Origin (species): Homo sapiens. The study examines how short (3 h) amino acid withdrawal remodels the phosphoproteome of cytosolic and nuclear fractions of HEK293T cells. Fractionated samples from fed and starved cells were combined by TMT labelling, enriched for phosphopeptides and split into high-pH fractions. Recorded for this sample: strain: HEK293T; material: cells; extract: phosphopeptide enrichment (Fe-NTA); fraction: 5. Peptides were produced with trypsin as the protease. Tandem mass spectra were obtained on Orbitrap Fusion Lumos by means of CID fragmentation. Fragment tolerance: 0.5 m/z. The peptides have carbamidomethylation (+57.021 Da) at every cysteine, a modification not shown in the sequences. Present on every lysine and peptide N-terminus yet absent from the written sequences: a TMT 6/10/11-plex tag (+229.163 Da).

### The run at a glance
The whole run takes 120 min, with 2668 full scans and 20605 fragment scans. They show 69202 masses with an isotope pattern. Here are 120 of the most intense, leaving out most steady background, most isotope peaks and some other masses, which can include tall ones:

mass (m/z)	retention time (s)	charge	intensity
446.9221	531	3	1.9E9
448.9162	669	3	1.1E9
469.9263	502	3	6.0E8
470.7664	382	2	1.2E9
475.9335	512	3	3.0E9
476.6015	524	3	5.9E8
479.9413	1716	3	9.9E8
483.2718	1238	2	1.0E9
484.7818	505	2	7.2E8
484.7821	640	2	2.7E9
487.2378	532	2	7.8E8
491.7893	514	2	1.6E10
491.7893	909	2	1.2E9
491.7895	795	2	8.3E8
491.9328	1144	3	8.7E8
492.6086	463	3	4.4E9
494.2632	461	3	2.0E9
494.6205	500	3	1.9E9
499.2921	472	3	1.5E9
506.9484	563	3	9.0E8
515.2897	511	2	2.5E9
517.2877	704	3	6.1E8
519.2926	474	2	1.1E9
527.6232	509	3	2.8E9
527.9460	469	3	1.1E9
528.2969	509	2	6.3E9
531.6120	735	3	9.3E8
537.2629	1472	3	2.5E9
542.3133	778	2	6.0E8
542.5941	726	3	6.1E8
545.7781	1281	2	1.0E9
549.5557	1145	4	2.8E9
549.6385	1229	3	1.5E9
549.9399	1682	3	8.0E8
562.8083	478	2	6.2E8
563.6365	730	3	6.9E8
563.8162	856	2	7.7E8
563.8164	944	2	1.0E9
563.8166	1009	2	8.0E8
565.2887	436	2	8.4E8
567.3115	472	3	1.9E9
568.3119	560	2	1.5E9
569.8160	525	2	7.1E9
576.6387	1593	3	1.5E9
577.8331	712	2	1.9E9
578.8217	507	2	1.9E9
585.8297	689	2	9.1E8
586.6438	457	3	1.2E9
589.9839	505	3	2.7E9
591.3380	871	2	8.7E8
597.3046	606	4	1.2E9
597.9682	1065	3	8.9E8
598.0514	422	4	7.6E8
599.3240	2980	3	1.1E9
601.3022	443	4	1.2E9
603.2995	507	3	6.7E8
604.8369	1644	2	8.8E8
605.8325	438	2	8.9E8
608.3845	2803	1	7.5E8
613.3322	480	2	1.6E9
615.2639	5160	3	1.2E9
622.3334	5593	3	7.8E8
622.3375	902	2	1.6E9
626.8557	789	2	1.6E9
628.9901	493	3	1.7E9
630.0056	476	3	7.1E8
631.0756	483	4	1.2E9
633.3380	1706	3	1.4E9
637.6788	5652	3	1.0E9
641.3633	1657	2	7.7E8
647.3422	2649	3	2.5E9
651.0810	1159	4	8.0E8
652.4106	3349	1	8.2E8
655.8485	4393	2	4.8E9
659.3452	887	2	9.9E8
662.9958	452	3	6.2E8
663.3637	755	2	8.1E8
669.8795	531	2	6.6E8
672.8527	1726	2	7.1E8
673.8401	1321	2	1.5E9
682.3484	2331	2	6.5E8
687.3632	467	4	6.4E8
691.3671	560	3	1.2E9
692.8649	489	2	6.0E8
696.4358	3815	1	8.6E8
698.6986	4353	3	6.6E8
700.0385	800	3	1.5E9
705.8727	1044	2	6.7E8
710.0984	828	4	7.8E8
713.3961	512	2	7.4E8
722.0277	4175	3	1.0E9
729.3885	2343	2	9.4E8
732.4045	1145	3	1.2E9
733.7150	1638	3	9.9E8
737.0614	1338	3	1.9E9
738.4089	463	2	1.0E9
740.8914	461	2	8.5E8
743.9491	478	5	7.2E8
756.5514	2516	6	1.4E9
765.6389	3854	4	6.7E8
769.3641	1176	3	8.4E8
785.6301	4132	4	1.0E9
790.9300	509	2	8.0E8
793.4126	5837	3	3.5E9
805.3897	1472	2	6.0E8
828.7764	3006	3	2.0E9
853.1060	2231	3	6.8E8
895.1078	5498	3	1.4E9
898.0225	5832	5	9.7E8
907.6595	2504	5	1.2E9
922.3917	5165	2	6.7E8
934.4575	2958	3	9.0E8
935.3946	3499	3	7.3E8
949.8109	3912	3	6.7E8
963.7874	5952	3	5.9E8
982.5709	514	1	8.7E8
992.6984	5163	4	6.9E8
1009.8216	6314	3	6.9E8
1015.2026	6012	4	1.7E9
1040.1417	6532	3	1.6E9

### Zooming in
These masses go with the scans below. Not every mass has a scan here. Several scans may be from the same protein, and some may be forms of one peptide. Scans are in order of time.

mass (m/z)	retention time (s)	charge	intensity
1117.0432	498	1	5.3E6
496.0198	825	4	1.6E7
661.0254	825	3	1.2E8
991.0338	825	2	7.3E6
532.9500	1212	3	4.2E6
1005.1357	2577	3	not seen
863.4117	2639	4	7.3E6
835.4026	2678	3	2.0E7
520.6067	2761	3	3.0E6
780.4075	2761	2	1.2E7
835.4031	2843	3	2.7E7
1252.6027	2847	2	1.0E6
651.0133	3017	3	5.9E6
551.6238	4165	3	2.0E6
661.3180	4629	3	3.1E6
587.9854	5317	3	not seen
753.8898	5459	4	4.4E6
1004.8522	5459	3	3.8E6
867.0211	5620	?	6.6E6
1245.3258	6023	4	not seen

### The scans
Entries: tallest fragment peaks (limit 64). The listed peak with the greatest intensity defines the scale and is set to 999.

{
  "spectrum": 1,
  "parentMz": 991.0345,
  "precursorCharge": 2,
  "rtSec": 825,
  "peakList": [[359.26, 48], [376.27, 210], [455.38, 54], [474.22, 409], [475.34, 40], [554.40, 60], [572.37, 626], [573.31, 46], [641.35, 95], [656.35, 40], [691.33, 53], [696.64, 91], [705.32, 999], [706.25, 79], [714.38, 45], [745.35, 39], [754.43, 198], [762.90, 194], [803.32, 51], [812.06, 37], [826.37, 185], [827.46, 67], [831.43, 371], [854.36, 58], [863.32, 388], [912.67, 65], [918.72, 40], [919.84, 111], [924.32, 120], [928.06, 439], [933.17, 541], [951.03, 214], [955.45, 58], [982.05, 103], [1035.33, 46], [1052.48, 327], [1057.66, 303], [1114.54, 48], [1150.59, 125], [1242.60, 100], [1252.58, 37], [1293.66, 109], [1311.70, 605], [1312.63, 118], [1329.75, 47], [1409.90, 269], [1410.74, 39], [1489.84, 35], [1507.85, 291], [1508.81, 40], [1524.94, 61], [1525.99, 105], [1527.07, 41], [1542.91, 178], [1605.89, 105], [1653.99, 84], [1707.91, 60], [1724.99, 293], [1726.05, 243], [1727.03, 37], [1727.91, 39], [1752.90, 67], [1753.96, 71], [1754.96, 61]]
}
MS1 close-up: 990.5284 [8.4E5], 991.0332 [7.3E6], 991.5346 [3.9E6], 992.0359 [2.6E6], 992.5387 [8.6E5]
Leading candidate: EDKPEGQS[+79.9663]PVK
Reliability: confident, 99%
Alternatives: nothing close
Peak identities: 376.27: y1; 474.22: b2; 475.34: y2; 554.40: y3-H2O; 572.37: y3; 573.31: y3 isotope; 641.35: y4-H3PO4; 656.35: b8-H3PO4 2+; 754.43: y9 2+ or b10-H3PO4 2+; 762.90: y10-H3PO4 2+; 812.06: y10 2+; 826.37: y6-H3PO4; 827.46: y6-H3PO4 isotope; 831.43: b3; 924.32: y6; 955.45: y7-H3PO4; 982.05: precursor-H2O 2+; 1052.48: y8-H3PO4; 1057.66: b5; 1114.54: b6; 1150.59: y8; 1242.60: b7; 1311.70: b8-H3PO4; 1312.63: b8-H3PO4 isotope; 1409.90: y9-H3PO4; 1410.74: y9-H3PO4 isotope; 1489.84: y9-H2O; 1507.85: y9 or b10-H3PO4; 1524.94: y10-H3PO4; 1605.89: b10 or y10-NH3

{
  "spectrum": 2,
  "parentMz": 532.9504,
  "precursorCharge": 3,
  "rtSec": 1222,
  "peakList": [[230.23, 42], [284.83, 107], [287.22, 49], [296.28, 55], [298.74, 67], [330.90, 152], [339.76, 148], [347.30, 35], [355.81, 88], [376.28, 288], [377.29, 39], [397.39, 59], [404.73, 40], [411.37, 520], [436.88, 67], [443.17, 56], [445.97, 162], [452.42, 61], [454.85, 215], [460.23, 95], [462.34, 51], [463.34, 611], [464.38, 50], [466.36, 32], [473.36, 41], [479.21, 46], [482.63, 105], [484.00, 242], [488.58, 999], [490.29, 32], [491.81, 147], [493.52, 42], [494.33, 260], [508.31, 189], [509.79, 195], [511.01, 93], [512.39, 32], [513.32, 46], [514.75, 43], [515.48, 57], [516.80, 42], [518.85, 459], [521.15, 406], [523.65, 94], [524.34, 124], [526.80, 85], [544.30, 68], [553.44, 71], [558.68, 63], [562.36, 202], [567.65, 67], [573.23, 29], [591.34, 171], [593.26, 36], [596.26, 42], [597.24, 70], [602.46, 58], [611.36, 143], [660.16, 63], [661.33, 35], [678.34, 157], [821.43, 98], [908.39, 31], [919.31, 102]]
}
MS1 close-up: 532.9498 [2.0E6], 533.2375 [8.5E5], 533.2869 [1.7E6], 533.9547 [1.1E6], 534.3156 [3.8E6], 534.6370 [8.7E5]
Leading candidate: S[+79.9663]LSPPQSQSK
Reliability: leaning, 65%
Alternatives: SLS[+79.9663]PPQSQSK (doubtful, 35%)
Positional isomers that this scan does not fully resolve.
Peak identities (first sequence): 339.76: y4 2+; 347.30: b5-H3PO4 2+; 376.28: y1; 377.29: y1 isotope; 411.37: b6-H3PO4 2+; 452.42: y6 2+; 454.85: b7-H3PO4 2+; 460.23: b6 2+; 463.34: y2; 464.38: y2 isotope; 491.81: y7-H2O 2+; 518.85: b8-H3PO4 2+; 544.30: y8 2+; 562.36: b9-H3PO4 2+; 591.34: y3; 596.26: b4-H3PO4; 597.24: b3; 611.36: b9 2+; 678.34: y4; 821.43: b6-H3PO4; 908.39: b7-H3PO4; 919.31: b6

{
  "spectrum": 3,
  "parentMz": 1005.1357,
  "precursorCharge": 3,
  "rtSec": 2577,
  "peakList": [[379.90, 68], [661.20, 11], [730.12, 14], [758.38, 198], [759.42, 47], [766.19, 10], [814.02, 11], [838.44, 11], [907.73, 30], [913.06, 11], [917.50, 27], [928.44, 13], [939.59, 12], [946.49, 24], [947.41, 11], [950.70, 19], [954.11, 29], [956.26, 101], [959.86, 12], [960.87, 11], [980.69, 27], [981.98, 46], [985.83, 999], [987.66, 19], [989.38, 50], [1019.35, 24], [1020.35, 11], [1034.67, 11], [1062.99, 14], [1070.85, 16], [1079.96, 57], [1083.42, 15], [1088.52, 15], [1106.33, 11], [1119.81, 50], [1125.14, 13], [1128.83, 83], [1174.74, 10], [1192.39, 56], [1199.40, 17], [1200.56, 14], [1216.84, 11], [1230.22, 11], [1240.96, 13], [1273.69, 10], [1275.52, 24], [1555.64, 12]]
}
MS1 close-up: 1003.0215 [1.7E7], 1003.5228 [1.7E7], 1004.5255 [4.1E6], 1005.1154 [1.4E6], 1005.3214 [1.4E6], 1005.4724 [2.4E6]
Leading candidate: TGS[+79.9663]PGGPGVSGGS[+79.9663]PAGGAGGGSSGLPPSTK
Reliability: leaning, 65%
Alternatives: TGS[+79.9663]PGGPGVS[+79.9663]GGSPAGGAGGGSSGLPPSTK (doubtful, 15%); T[+79.9663]GSPGGPGVSGGS[+79.9663]PAGGAGGGSSGLPPSTK (doubtful, 5%); none of these (doubtful, 15%)
Positional isomers that this scan does not fully resolve.
Peak identities (first sequence): 379.90: y5 2+; 758.38: y5; 759.42: y5 isotope; 907.73: b21-H3PO4 2+; 956.26: b21 2+; 1019.35: b9; 1020.35: b9 isotope; 1079.96: b25-H3PO4 2+; 1128.83: b25 2+; 1555.64: b15

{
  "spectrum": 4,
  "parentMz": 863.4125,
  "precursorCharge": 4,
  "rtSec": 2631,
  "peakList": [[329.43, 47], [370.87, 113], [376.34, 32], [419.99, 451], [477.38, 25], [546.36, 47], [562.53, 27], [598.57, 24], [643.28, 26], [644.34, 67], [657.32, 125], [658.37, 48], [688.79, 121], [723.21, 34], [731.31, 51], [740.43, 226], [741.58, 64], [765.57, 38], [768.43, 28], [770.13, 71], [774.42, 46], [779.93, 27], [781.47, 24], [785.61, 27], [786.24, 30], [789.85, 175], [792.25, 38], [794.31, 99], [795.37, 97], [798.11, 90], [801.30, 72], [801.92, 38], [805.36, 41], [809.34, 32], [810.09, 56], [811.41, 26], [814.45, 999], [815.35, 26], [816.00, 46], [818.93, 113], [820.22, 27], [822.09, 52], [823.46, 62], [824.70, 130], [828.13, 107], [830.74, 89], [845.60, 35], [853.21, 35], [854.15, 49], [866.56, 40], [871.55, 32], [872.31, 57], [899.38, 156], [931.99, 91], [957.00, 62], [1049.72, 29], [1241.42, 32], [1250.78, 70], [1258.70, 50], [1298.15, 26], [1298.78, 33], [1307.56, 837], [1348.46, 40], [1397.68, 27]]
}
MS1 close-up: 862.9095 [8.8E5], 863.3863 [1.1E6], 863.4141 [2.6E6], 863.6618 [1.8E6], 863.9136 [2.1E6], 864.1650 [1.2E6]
Leading candidate: KTGS[+79.9663]PGGPGVSGGS[+79.9663]PAGGAGGGSSGLPPS[+79.9663]TK
Reliability: doubtful, 25%
Alternatives: KT[+79.9663]GSPGGPGVSGGS[+79.9663]PAGGAGGGSSGLPPS[+79.9663]TK (doubtful, 15%); KTGS[+79.9663]PGGPGVS[+79.9663]GGSPAGGAGGGSSGLPPS[+79.9663]TK (doubtful, 15%); KTGSPGGPGVS[+79.9663]GGS[+79.9663]PAGGAGGGSSGLPPS[+79.9663]TK (doubtful, 10%); none of these (doubtful, 35%)
Positional isomers that this scan does not fully resolve.
Peak identities (first sequence): 370.87: y5-H3PO4 2+; 376.34: y1; 419.99: y5 2+; 477.38: y2; 546.36: y3-H3PO4; 644.34: y3; 688.79: b2; 740.43: b13-H3PO4 2+ or y5-H3PO4; 770.13: y15 2+; 789.85: b13 2+; 814.45: b4-H3PO4; 815.35: b4-H3PO4 isotope; 854.15: y17 2+; 1250.78: b25 2+; 1307.56: b26 2+

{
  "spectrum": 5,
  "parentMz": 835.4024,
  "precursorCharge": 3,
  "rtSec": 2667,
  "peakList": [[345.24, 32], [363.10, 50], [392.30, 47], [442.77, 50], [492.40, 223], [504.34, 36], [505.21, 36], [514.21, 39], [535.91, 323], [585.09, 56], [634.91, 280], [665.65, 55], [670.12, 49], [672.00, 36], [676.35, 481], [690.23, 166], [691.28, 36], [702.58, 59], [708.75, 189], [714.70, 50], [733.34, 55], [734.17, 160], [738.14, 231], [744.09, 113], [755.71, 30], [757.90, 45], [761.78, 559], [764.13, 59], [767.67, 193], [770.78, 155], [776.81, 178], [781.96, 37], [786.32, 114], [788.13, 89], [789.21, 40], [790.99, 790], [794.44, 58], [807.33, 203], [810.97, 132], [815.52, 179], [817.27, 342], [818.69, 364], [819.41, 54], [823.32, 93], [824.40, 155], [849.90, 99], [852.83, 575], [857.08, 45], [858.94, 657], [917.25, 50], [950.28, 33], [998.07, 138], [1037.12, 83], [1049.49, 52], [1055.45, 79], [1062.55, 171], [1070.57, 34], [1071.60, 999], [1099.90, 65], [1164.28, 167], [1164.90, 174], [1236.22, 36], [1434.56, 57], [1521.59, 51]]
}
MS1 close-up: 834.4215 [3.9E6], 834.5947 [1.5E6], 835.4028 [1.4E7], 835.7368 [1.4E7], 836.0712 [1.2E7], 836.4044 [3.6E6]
Leading candidate: KPVTVSPTT[+79.9663]PTS[+79.9663]PTEGEAS
Reliability: fairly confident, 90%
Alternatives: nothing close
Peak identities: 345.24: y4-H2O; 363.10: y4; 392.30: b3 2+; 442.77: b4 2+; 492.40: b5 2+ or y5; 535.91: b6 2+; 634.91: b8 2+; 676.35: b9-H3PO4 2+; 690.23: y7; 691.28: y7 isotope; 815.52: b11-H2O 2+; 824.40: b11 2+; 858.94: b12-H3PO4 2+; 998.07: b14-H2O 2+; 1055.45: y10; 1062.55: b15-H2O 2+; 1070.57: b6; 1071.60: b15 2+; 1099.90: b16 2+; 1164.90: b17 2+; 1236.22: y11; 1434.56: y13; 1521.59: y14

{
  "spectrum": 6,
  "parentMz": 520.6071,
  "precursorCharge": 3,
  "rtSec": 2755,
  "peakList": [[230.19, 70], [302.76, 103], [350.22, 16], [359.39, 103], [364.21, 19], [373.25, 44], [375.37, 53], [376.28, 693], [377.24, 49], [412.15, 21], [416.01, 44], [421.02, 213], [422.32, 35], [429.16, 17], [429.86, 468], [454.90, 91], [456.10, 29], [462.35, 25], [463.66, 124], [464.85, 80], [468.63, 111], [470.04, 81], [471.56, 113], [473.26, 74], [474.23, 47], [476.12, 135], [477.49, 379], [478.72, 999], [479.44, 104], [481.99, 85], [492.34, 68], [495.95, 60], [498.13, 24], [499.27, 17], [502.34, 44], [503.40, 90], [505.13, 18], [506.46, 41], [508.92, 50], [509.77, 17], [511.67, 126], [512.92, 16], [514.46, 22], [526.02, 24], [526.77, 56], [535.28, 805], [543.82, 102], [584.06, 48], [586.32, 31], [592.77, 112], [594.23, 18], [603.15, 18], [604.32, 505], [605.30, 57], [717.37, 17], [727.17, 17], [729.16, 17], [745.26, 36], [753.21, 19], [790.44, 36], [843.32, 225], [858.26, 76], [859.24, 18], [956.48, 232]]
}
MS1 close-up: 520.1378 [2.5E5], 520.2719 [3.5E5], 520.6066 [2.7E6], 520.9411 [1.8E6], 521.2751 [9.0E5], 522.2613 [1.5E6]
Leading candidate: SSS[+79.9663]TGNLLDK
Reliability: tentative, 40%
Alternatives: SS[+79.9663]STGNLLDK (doubtful, 30%); S[+79.9663]SSTGNLLDK (doubtful, 25%)
Positional isomers that this scan does not fully resolve.
Peak identities (first sequence): 302.76: y3 2+; 373.25: b6-H3PO4 2+; 376.28: y1; 377.24: y1 isotope; 422.32: b6 2+; 429.86: b7-H3PO4 2+; 478.72: b7 2+; 535.28: b8 2+; 543.82: b9-H3PO4 2+; 586.32: y3-H2O; 592.77: b9 2+; 604.32: y3; 605.30: y3 isotope; 745.26: b6-H3PO4; 843.32: b6; 956.48: b7

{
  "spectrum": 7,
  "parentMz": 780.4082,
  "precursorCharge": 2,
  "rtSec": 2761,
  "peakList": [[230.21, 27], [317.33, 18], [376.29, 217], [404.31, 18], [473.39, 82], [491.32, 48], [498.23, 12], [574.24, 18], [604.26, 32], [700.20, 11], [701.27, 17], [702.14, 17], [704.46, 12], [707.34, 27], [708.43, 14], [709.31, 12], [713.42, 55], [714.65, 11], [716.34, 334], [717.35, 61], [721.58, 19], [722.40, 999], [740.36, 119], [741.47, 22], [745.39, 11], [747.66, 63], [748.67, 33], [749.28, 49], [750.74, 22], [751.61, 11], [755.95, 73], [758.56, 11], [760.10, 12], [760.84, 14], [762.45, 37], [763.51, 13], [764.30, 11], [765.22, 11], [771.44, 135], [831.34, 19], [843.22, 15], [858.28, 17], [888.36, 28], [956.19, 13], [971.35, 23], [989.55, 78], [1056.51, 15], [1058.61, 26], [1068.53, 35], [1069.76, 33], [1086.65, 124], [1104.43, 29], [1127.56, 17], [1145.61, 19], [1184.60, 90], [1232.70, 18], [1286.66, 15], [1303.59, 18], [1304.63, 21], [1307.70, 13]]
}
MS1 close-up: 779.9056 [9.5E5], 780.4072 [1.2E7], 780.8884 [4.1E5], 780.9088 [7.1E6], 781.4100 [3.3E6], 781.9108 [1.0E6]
Leading candidate: SSS[+79.9663]TGNLLDK
Reliability: fairly confident, 95%
Alternatives: nothing close
Peak identities: 376.29: y1 or a2; 473.39: b3-H3PO4 or y2-H2O; 491.32: y2; 574.24: b4-H3PO4; 604.26: y3; 745.39: b6-H3PO4; 771.44: precursor-H2O 2+; 888.36: y6; 989.55: y7; 1058.61: y8-H3PO4; 1086.65: b9-H3PO4; 1145.61: y9-H3PO4; 1184.60: b9

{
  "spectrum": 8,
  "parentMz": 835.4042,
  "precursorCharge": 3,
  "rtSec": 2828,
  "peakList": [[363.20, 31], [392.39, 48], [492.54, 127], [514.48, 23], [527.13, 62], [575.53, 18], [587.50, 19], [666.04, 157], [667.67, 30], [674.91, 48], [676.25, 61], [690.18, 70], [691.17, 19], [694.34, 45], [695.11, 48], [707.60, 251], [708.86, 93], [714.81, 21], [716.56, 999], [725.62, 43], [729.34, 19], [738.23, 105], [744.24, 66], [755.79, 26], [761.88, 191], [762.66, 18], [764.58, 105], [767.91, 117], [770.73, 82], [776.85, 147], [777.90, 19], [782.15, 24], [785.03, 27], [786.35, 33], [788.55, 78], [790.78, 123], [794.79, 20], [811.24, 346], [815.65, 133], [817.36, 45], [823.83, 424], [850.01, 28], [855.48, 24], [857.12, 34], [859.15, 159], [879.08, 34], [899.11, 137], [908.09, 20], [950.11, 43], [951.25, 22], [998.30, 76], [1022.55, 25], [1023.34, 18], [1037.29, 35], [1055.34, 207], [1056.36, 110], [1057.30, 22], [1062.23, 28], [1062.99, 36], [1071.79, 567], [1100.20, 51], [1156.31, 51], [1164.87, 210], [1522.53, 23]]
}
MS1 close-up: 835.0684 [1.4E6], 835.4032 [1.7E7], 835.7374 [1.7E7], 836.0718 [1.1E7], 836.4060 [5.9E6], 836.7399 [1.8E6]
Same precursor as scan 5, but 3 min later. A modification may sit on another residue here, which would move the fragments between the two sites. Recurring here: scan 5's b3 2+, b15 2+, b16 2+, b17 2+, y4, y7 and y10.
Leading candidate: KPVTVS[+79.9663]PTTPTS[+79.9663]PTEGEAS
Reliability: leaning, 75%
Alternatives: KPVTVS[+79.9663]PTTPT[+79.9663]SPTEGEAS (doubtful, 10%); KPVT[+79.9663]VSPTTPTS[+79.9663]PTEGEAS (doubtful, 5%)
Positional isomers that this scan does not fully resolve.
Peak identities (first sequence): 363.20: y4; 392.39: b3 2+; 492.54: b5 2+; 527.13: b6-H3PO4 2+; 575.53: b7-H3PO4 2+; 587.50: b1; 674.91: b8 2+; 676.25: b9-H3PO4 2+; 690.18: y7; 691.17: y7 isotope; 716.56: b9-H2O 2+; 815.65: b11-H2O 2+; 857.12: y8; 859.15: b12-H3PO4 2+; 899.11: b12-H2O 2+; 1022.55: b15-H3PO4 2+; 1055.34: y10; 1056.36: y10 isotope; 1071.79: b15 2+; 1100.20: b16 2+; 1156.31: y11; 1164.87: b17 2+; 1522.53: y15-H3PO4

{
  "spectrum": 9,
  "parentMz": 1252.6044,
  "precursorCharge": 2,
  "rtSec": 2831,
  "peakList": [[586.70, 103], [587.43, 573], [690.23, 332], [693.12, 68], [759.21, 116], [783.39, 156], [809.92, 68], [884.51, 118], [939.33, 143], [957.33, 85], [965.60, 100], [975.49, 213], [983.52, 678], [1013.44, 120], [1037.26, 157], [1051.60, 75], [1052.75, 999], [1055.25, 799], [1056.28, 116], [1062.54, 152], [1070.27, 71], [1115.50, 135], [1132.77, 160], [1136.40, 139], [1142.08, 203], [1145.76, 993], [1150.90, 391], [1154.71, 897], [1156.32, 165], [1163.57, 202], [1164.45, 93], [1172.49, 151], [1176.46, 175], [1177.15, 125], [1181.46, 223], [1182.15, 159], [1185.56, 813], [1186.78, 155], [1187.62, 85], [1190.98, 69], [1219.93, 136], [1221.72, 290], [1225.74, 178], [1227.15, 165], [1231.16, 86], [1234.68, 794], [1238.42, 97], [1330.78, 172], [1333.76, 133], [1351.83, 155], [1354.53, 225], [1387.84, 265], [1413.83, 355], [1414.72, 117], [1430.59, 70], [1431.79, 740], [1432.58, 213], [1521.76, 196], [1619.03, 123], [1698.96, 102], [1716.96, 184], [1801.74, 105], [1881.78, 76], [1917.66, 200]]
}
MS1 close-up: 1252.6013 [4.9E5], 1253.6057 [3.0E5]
Leading candidate: KPVTVS[+79.9663]PTTPTS[+79.9663]PTEGEAS
Reliability: fairly confident, 85%
Alternatives: KPVTVS[+79.9663]PTT[+79.9663]PTSPTEGEAS (doubtful, 5%)
Positional isomers that this scan does not fully resolve.
Peak identities (first sequence): 587.43: b1; 690.23: y7; 759.21: y8-H3PO4; 783.39: b3; 884.51: b4; 957.33: y10-H3PO4; 965.60: b5-H2O; 983.52: b5; 1037.26: y10-H2O; 1052.75: b6-H3PO4; 1055.25: y10; 1056.28: y10 isotope; 1115.50: b17-H3PO4 2+; 1132.77: b6-H2O; 1150.90: b6 or b18-H3PO4 2+; 1156.32: y11; 1190.98: b18-H2O 2+; 1330.78: b8-H2O; 1351.83: b9-H3PO4; 1354.53: y13; 1431.79: b9-H2O; 1716.96: b12-H3PO4; 1917.66: y18

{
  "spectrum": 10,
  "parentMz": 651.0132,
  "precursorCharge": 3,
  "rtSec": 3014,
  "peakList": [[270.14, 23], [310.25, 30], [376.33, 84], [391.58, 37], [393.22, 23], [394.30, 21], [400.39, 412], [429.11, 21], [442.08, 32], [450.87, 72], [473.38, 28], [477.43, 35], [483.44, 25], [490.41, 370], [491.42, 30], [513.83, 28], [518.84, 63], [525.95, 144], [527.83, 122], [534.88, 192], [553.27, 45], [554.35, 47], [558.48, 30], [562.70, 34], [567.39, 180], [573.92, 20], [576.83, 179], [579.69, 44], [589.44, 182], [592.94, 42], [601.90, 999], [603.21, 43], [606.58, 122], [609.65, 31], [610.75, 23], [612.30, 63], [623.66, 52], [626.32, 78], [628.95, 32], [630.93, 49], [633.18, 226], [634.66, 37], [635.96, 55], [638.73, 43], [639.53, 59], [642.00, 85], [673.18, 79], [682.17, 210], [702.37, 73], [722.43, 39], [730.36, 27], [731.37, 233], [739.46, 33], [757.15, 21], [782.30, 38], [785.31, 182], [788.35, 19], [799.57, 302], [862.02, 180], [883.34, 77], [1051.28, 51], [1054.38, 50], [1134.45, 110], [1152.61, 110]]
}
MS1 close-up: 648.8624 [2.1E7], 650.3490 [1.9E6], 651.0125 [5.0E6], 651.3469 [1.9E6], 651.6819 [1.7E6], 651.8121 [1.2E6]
Leading candidate: DQTAS[+79.9663]APATPLVNK
Reliability: fairly confident, 85%
Alternatives: DQT[+79.9663]ASAPATPLVNK (doubtful, 15%)
Positional isomers that this scan does not fully resolve.
Peak identities (first sequence): 376.33: y1; 400.39: y5 2+; 450.87: y6 2+; 490.41: y2; 491.42: y2 isotope; 527.83: b9-H3PO4 2+; 534.88: y8 2+; 589.44: y3; 633.18: b11-H3PO4 2+; 682.17: b11 2+; 722.43: b12-H2O 2+; 731.37: b12 2+; 739.46: b13-H3PO4 2+; 785.31: b6-H3PO4; 799.57: y5; 883.34: b6; 1134.45: b9-H2O; 1152.61: b9

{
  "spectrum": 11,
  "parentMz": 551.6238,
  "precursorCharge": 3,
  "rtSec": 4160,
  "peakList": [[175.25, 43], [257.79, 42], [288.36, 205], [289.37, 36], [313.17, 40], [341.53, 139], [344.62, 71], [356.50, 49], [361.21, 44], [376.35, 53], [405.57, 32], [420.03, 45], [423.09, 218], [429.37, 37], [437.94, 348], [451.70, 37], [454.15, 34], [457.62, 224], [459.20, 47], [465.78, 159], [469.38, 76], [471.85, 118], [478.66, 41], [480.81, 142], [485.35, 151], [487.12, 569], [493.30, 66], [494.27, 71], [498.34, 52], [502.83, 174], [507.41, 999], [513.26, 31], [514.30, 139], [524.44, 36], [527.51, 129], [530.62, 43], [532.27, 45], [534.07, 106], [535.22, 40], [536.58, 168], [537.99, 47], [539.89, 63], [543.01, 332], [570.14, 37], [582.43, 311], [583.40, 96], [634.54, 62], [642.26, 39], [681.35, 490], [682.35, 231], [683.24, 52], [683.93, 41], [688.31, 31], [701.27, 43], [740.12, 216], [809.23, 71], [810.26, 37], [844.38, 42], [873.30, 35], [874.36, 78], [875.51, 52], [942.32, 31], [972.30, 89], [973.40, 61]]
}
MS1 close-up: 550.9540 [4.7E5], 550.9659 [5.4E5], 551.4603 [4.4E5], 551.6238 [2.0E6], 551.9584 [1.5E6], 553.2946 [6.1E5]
Leading candidate: PAALVYS[+79.9663]QPEIR
Reliability: confident, 99%
Alternatives: nothing close
Peak identities: 175.25: y1; 288.36: y2; 341.53: b5 2+; 423.09: b6 2+; 437.94: y7-H3PO4 2+; 457.62: b7-H3PO4 2+; 469.38: b3; 487.12: y7 2+; 514.30: y4; 527.51: y8-H2O 2+; 536.58: y8 2+; 582.43: b4; 583.40: b4 isotope; 634.54: b10-H3PO4 2+; 642.26: y5; 681.35: b5; 682.35: b5 isotope; 740.12: b11 2+; 809.23: y6; 810.26: y6 isotope; 972.30: y7; 973.40: y7 isotope

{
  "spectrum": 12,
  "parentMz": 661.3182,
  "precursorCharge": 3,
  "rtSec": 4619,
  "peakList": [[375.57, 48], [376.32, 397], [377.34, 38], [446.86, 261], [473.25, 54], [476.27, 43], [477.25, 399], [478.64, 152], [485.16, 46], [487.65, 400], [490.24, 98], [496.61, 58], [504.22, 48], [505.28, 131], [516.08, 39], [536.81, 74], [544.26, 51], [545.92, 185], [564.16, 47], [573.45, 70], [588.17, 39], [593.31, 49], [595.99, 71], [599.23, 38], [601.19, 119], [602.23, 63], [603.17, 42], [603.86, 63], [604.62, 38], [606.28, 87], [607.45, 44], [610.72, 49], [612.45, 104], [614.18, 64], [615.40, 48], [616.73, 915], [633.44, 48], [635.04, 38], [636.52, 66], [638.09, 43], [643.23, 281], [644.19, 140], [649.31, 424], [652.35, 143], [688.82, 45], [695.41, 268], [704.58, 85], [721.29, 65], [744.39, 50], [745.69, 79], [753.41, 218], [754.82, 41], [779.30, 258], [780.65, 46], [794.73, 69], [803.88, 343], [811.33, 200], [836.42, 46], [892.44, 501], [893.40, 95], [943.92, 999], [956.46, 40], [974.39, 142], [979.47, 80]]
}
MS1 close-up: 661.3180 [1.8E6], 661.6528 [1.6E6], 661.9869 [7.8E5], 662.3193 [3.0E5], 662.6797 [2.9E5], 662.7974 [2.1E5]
Leading candidate: FDSSLLSS[+79.9663]DDETK
Reliability: fairly confident, 95%
Alternatives: nothing close
Peak identities: 376.32: y1; 377.34: y1 isotope; 446.86: b6 2+; 477.25: y2; 490.24: b7 2+; 545.92: y7 2+; 606.28: y3; 607.45: y3 isotope; 704.58: b11-H3PO4 2+; 721.29: y4; 753.41: b11 2+; 779.30: b5; 836.42: y5; 892.44: b6; 893.40: b6 isotope; 979.47: b7

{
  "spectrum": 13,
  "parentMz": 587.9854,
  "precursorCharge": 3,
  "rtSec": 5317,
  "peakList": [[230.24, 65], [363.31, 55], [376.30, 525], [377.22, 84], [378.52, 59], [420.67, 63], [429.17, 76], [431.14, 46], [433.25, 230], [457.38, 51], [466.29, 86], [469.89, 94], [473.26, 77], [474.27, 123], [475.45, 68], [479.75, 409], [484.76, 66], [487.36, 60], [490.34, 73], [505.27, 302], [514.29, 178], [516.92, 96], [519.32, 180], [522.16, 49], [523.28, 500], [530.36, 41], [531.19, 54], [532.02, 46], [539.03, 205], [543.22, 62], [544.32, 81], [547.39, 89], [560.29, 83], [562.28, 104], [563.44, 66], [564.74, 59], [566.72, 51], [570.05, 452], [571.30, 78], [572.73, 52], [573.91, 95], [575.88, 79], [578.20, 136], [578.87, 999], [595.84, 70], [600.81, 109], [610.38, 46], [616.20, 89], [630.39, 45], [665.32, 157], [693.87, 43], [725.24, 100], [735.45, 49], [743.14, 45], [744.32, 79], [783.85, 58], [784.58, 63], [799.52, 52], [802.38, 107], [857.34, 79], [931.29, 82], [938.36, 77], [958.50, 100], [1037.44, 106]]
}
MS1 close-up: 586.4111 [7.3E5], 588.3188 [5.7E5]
Leading candidate: SLS[+79.9663]VEIVYEGK
Reliability: fairly confident, 85%
Alternatives: S[+79.9663]LSVEIVYEGK (doubtful, 15%)
Positional isomers that this scan does not fully resolve.
Peak identities (first sequence): 376.30: y1; 377.22: y1 isotope; 420.67: b6-H3PO4 2+; 433.25: y2; 519.32: b7 2+; 544.32: y3-H2O; 562.28: y3; 600.81: b8 2+; 616.20: b9-H3PO4 2+; 665.32: b9 2+; 693.87: b10 2+; 725.24: y4; 938.36: b6; 1037.44: b7

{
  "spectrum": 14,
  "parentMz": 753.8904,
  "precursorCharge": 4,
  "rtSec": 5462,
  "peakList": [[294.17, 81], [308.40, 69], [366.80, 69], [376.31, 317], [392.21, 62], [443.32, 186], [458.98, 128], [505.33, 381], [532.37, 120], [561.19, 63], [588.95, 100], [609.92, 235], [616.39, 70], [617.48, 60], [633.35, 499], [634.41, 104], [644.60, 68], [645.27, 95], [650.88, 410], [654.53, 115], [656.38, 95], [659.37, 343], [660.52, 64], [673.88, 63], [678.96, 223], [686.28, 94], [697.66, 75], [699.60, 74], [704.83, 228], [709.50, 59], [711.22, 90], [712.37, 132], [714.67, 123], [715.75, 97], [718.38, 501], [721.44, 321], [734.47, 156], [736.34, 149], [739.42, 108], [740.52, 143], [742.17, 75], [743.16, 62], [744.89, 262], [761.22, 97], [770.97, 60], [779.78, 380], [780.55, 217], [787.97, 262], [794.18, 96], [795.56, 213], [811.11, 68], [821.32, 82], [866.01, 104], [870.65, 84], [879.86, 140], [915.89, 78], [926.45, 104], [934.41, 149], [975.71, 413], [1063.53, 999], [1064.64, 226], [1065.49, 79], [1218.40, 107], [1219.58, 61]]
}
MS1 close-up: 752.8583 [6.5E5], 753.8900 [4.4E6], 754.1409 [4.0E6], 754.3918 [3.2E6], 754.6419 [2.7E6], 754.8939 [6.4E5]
Leading candidate: NVPPPSIEPLT[+79.9663]PPPQYDEVQEK
Reliability: fairly confident, 95%
Alternatives: nothing close
Peak identities: 366.80: y4 2+; 376.31: y1; 443.32: b2; 505.33: y2; 532.37: b8 2+; 616.39: y3-NH3; 633.35: y3; 634.41: y3 isotope; 678.96: b11-H3PO4 2+; 734.47: b5; 770.97: y11-H2O 2+; 779.78: y11 2+; 870.65: y12 2+; 975.71: y14 2+; 1063.53: b8; 1064.64: b8 isotope

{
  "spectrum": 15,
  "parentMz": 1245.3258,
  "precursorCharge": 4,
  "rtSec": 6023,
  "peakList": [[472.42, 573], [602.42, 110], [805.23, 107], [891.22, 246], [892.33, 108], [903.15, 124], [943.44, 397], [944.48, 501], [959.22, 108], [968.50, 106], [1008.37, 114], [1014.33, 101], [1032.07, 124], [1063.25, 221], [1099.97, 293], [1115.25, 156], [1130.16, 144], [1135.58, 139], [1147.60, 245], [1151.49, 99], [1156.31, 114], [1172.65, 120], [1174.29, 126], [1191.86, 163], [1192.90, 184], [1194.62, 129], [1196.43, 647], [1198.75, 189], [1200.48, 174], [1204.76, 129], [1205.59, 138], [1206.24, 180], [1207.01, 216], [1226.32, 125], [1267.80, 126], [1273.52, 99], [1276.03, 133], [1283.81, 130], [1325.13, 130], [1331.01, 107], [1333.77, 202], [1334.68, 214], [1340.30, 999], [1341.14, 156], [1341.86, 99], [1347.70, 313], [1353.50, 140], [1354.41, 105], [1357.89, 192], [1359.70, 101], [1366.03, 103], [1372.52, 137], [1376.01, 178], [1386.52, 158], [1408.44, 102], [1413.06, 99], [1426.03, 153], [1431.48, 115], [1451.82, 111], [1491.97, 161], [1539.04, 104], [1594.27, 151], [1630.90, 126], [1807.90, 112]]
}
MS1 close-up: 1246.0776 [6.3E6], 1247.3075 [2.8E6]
Leading candidate: DYGRFGYLEGQEYRM[+15.9949]YNT[+79.9663]YDVHFYAS[+79.9663]FALIMLWPK
Reliability: doubtful, 15%
Alternatives: DY[+79.9663]GRFGYLEGQEYRM[+15.9949]YNTYDVHFYAS[+79.9663]FALIMLWPK (doubtful, 10%); DY[+79.9663]GRFGYLEGQEYRM[+15.9949]YNT[+79.9663]YDVHFYASFALIMLWPK (doubtful, 10%); DYGRFGYLEGQEYRM[+15.9949]YNTYDVHFY[+79.9663]AS[+79.9663]FALIMLWPK (doubtful, 5%); none of these (tentative, 60%)
Positional isomers that this scan does not fully resolve.
Peak identities (first sequence): 1194.62: b17 2+; 1205.59: y17 2+; 1276.03: b18-H2O 2+; 1347.70: y9; 1353.50: y19 2+ or b30-H2O 3+; 1359.70: a10 or b30 3+; 1807.90: b13

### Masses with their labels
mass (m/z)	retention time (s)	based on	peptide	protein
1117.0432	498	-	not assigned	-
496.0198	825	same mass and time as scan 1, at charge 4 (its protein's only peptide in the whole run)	EDKPEGQS[+79.9663]PVK	UBE2O (rests on one peptide)
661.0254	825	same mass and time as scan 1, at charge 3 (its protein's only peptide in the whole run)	EDKPEGQS[+79.9663]PVK	UBE2O (rests on one peptide)
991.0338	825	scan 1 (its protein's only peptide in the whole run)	EDKPEGQS[+79.9663]PVK	UBE2O (rests on one peptide)
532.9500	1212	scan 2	S[+79.9663]LSPPQSQSK (site uncertain)	BAIAP2
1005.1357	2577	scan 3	TGS[+79.9663]PGGPGVSGGS[+79.9663]PAGGAGGGSSGLPPSTK (site uncertain)	DYNC1LI1
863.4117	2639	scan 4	KTGS[+79.9663]PGGPGVSGGS[+79.9663]PAGGAGGGSSGLPPS[+79.9663]TK (only a guess)	DYNC1LI1, if the peptide is right
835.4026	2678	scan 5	KPVTVSPTT[+79.9663]PTS[+79.9663]PTEGEAS	DYNC1LI1
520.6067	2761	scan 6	SSS[+79.9663]TGNLLDK (site uncertain)	BAIAP2
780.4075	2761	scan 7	SSS[+79.9663]TGNLLDK	BAIAP2
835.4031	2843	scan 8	KPVTVS[+79.9663]PTTPTS[+79.9663]PTEGEAS (site uncertain)	DYNC1LI1
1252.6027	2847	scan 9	KPVTVS[+79.9663]PTTPTS[+79.9663]PTEGEAS (site uncertain)	DYNC1LI1
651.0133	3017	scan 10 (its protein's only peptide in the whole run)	DQTAS[+79.9663]APATPLVNK (site uncertain)	COBLL1 (rests on one peptide)
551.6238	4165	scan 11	PAALVYS[+79.9663]QPEIR	PTPN21
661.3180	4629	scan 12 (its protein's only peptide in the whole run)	FDSSLLSS[+79.9663]DDETK	ERCC5 (rests on one peptide)
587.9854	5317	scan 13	SLS[+79.9663]VEIVYEGK (site uncertain)	TOPORS
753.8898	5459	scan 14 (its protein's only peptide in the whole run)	NVPPPSIEPLT[+79.9663]PPPQYDEVQEK	TMEM51 (rests on one peptide)
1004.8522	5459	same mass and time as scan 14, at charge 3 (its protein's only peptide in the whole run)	NVPPPSIEPLT[+79.9663]PPPQYDEVQEK	TMEM51 (rests on one peptide)
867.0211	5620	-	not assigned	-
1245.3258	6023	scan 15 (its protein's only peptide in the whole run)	DYGRFGYLEGQEYRM[+15.9949]YNT[+79.9663]YDVHFYAS[+79.9663]FALIMLWPK (only a guess)	GBA2, if the peptide is right (rests on one peptide)

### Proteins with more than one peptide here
- Scans 2, 6 and 7: 2 peptides of BAR/IMD domain-containing adapter protein 2 (BAIAP2, Q9UQB8). These scans cover residues 323-332 and 452-461 of its 552 residues.
- Scans 3, 5, 8 and 9: 2 peptides of Cytoplasmic dynein 1 light intermediate chain 1 (DYNC1LI1, Q9Y6G9). These scans cover residues 456-485 and 505-523 of its 523 residues. Scan 4 may belong here too.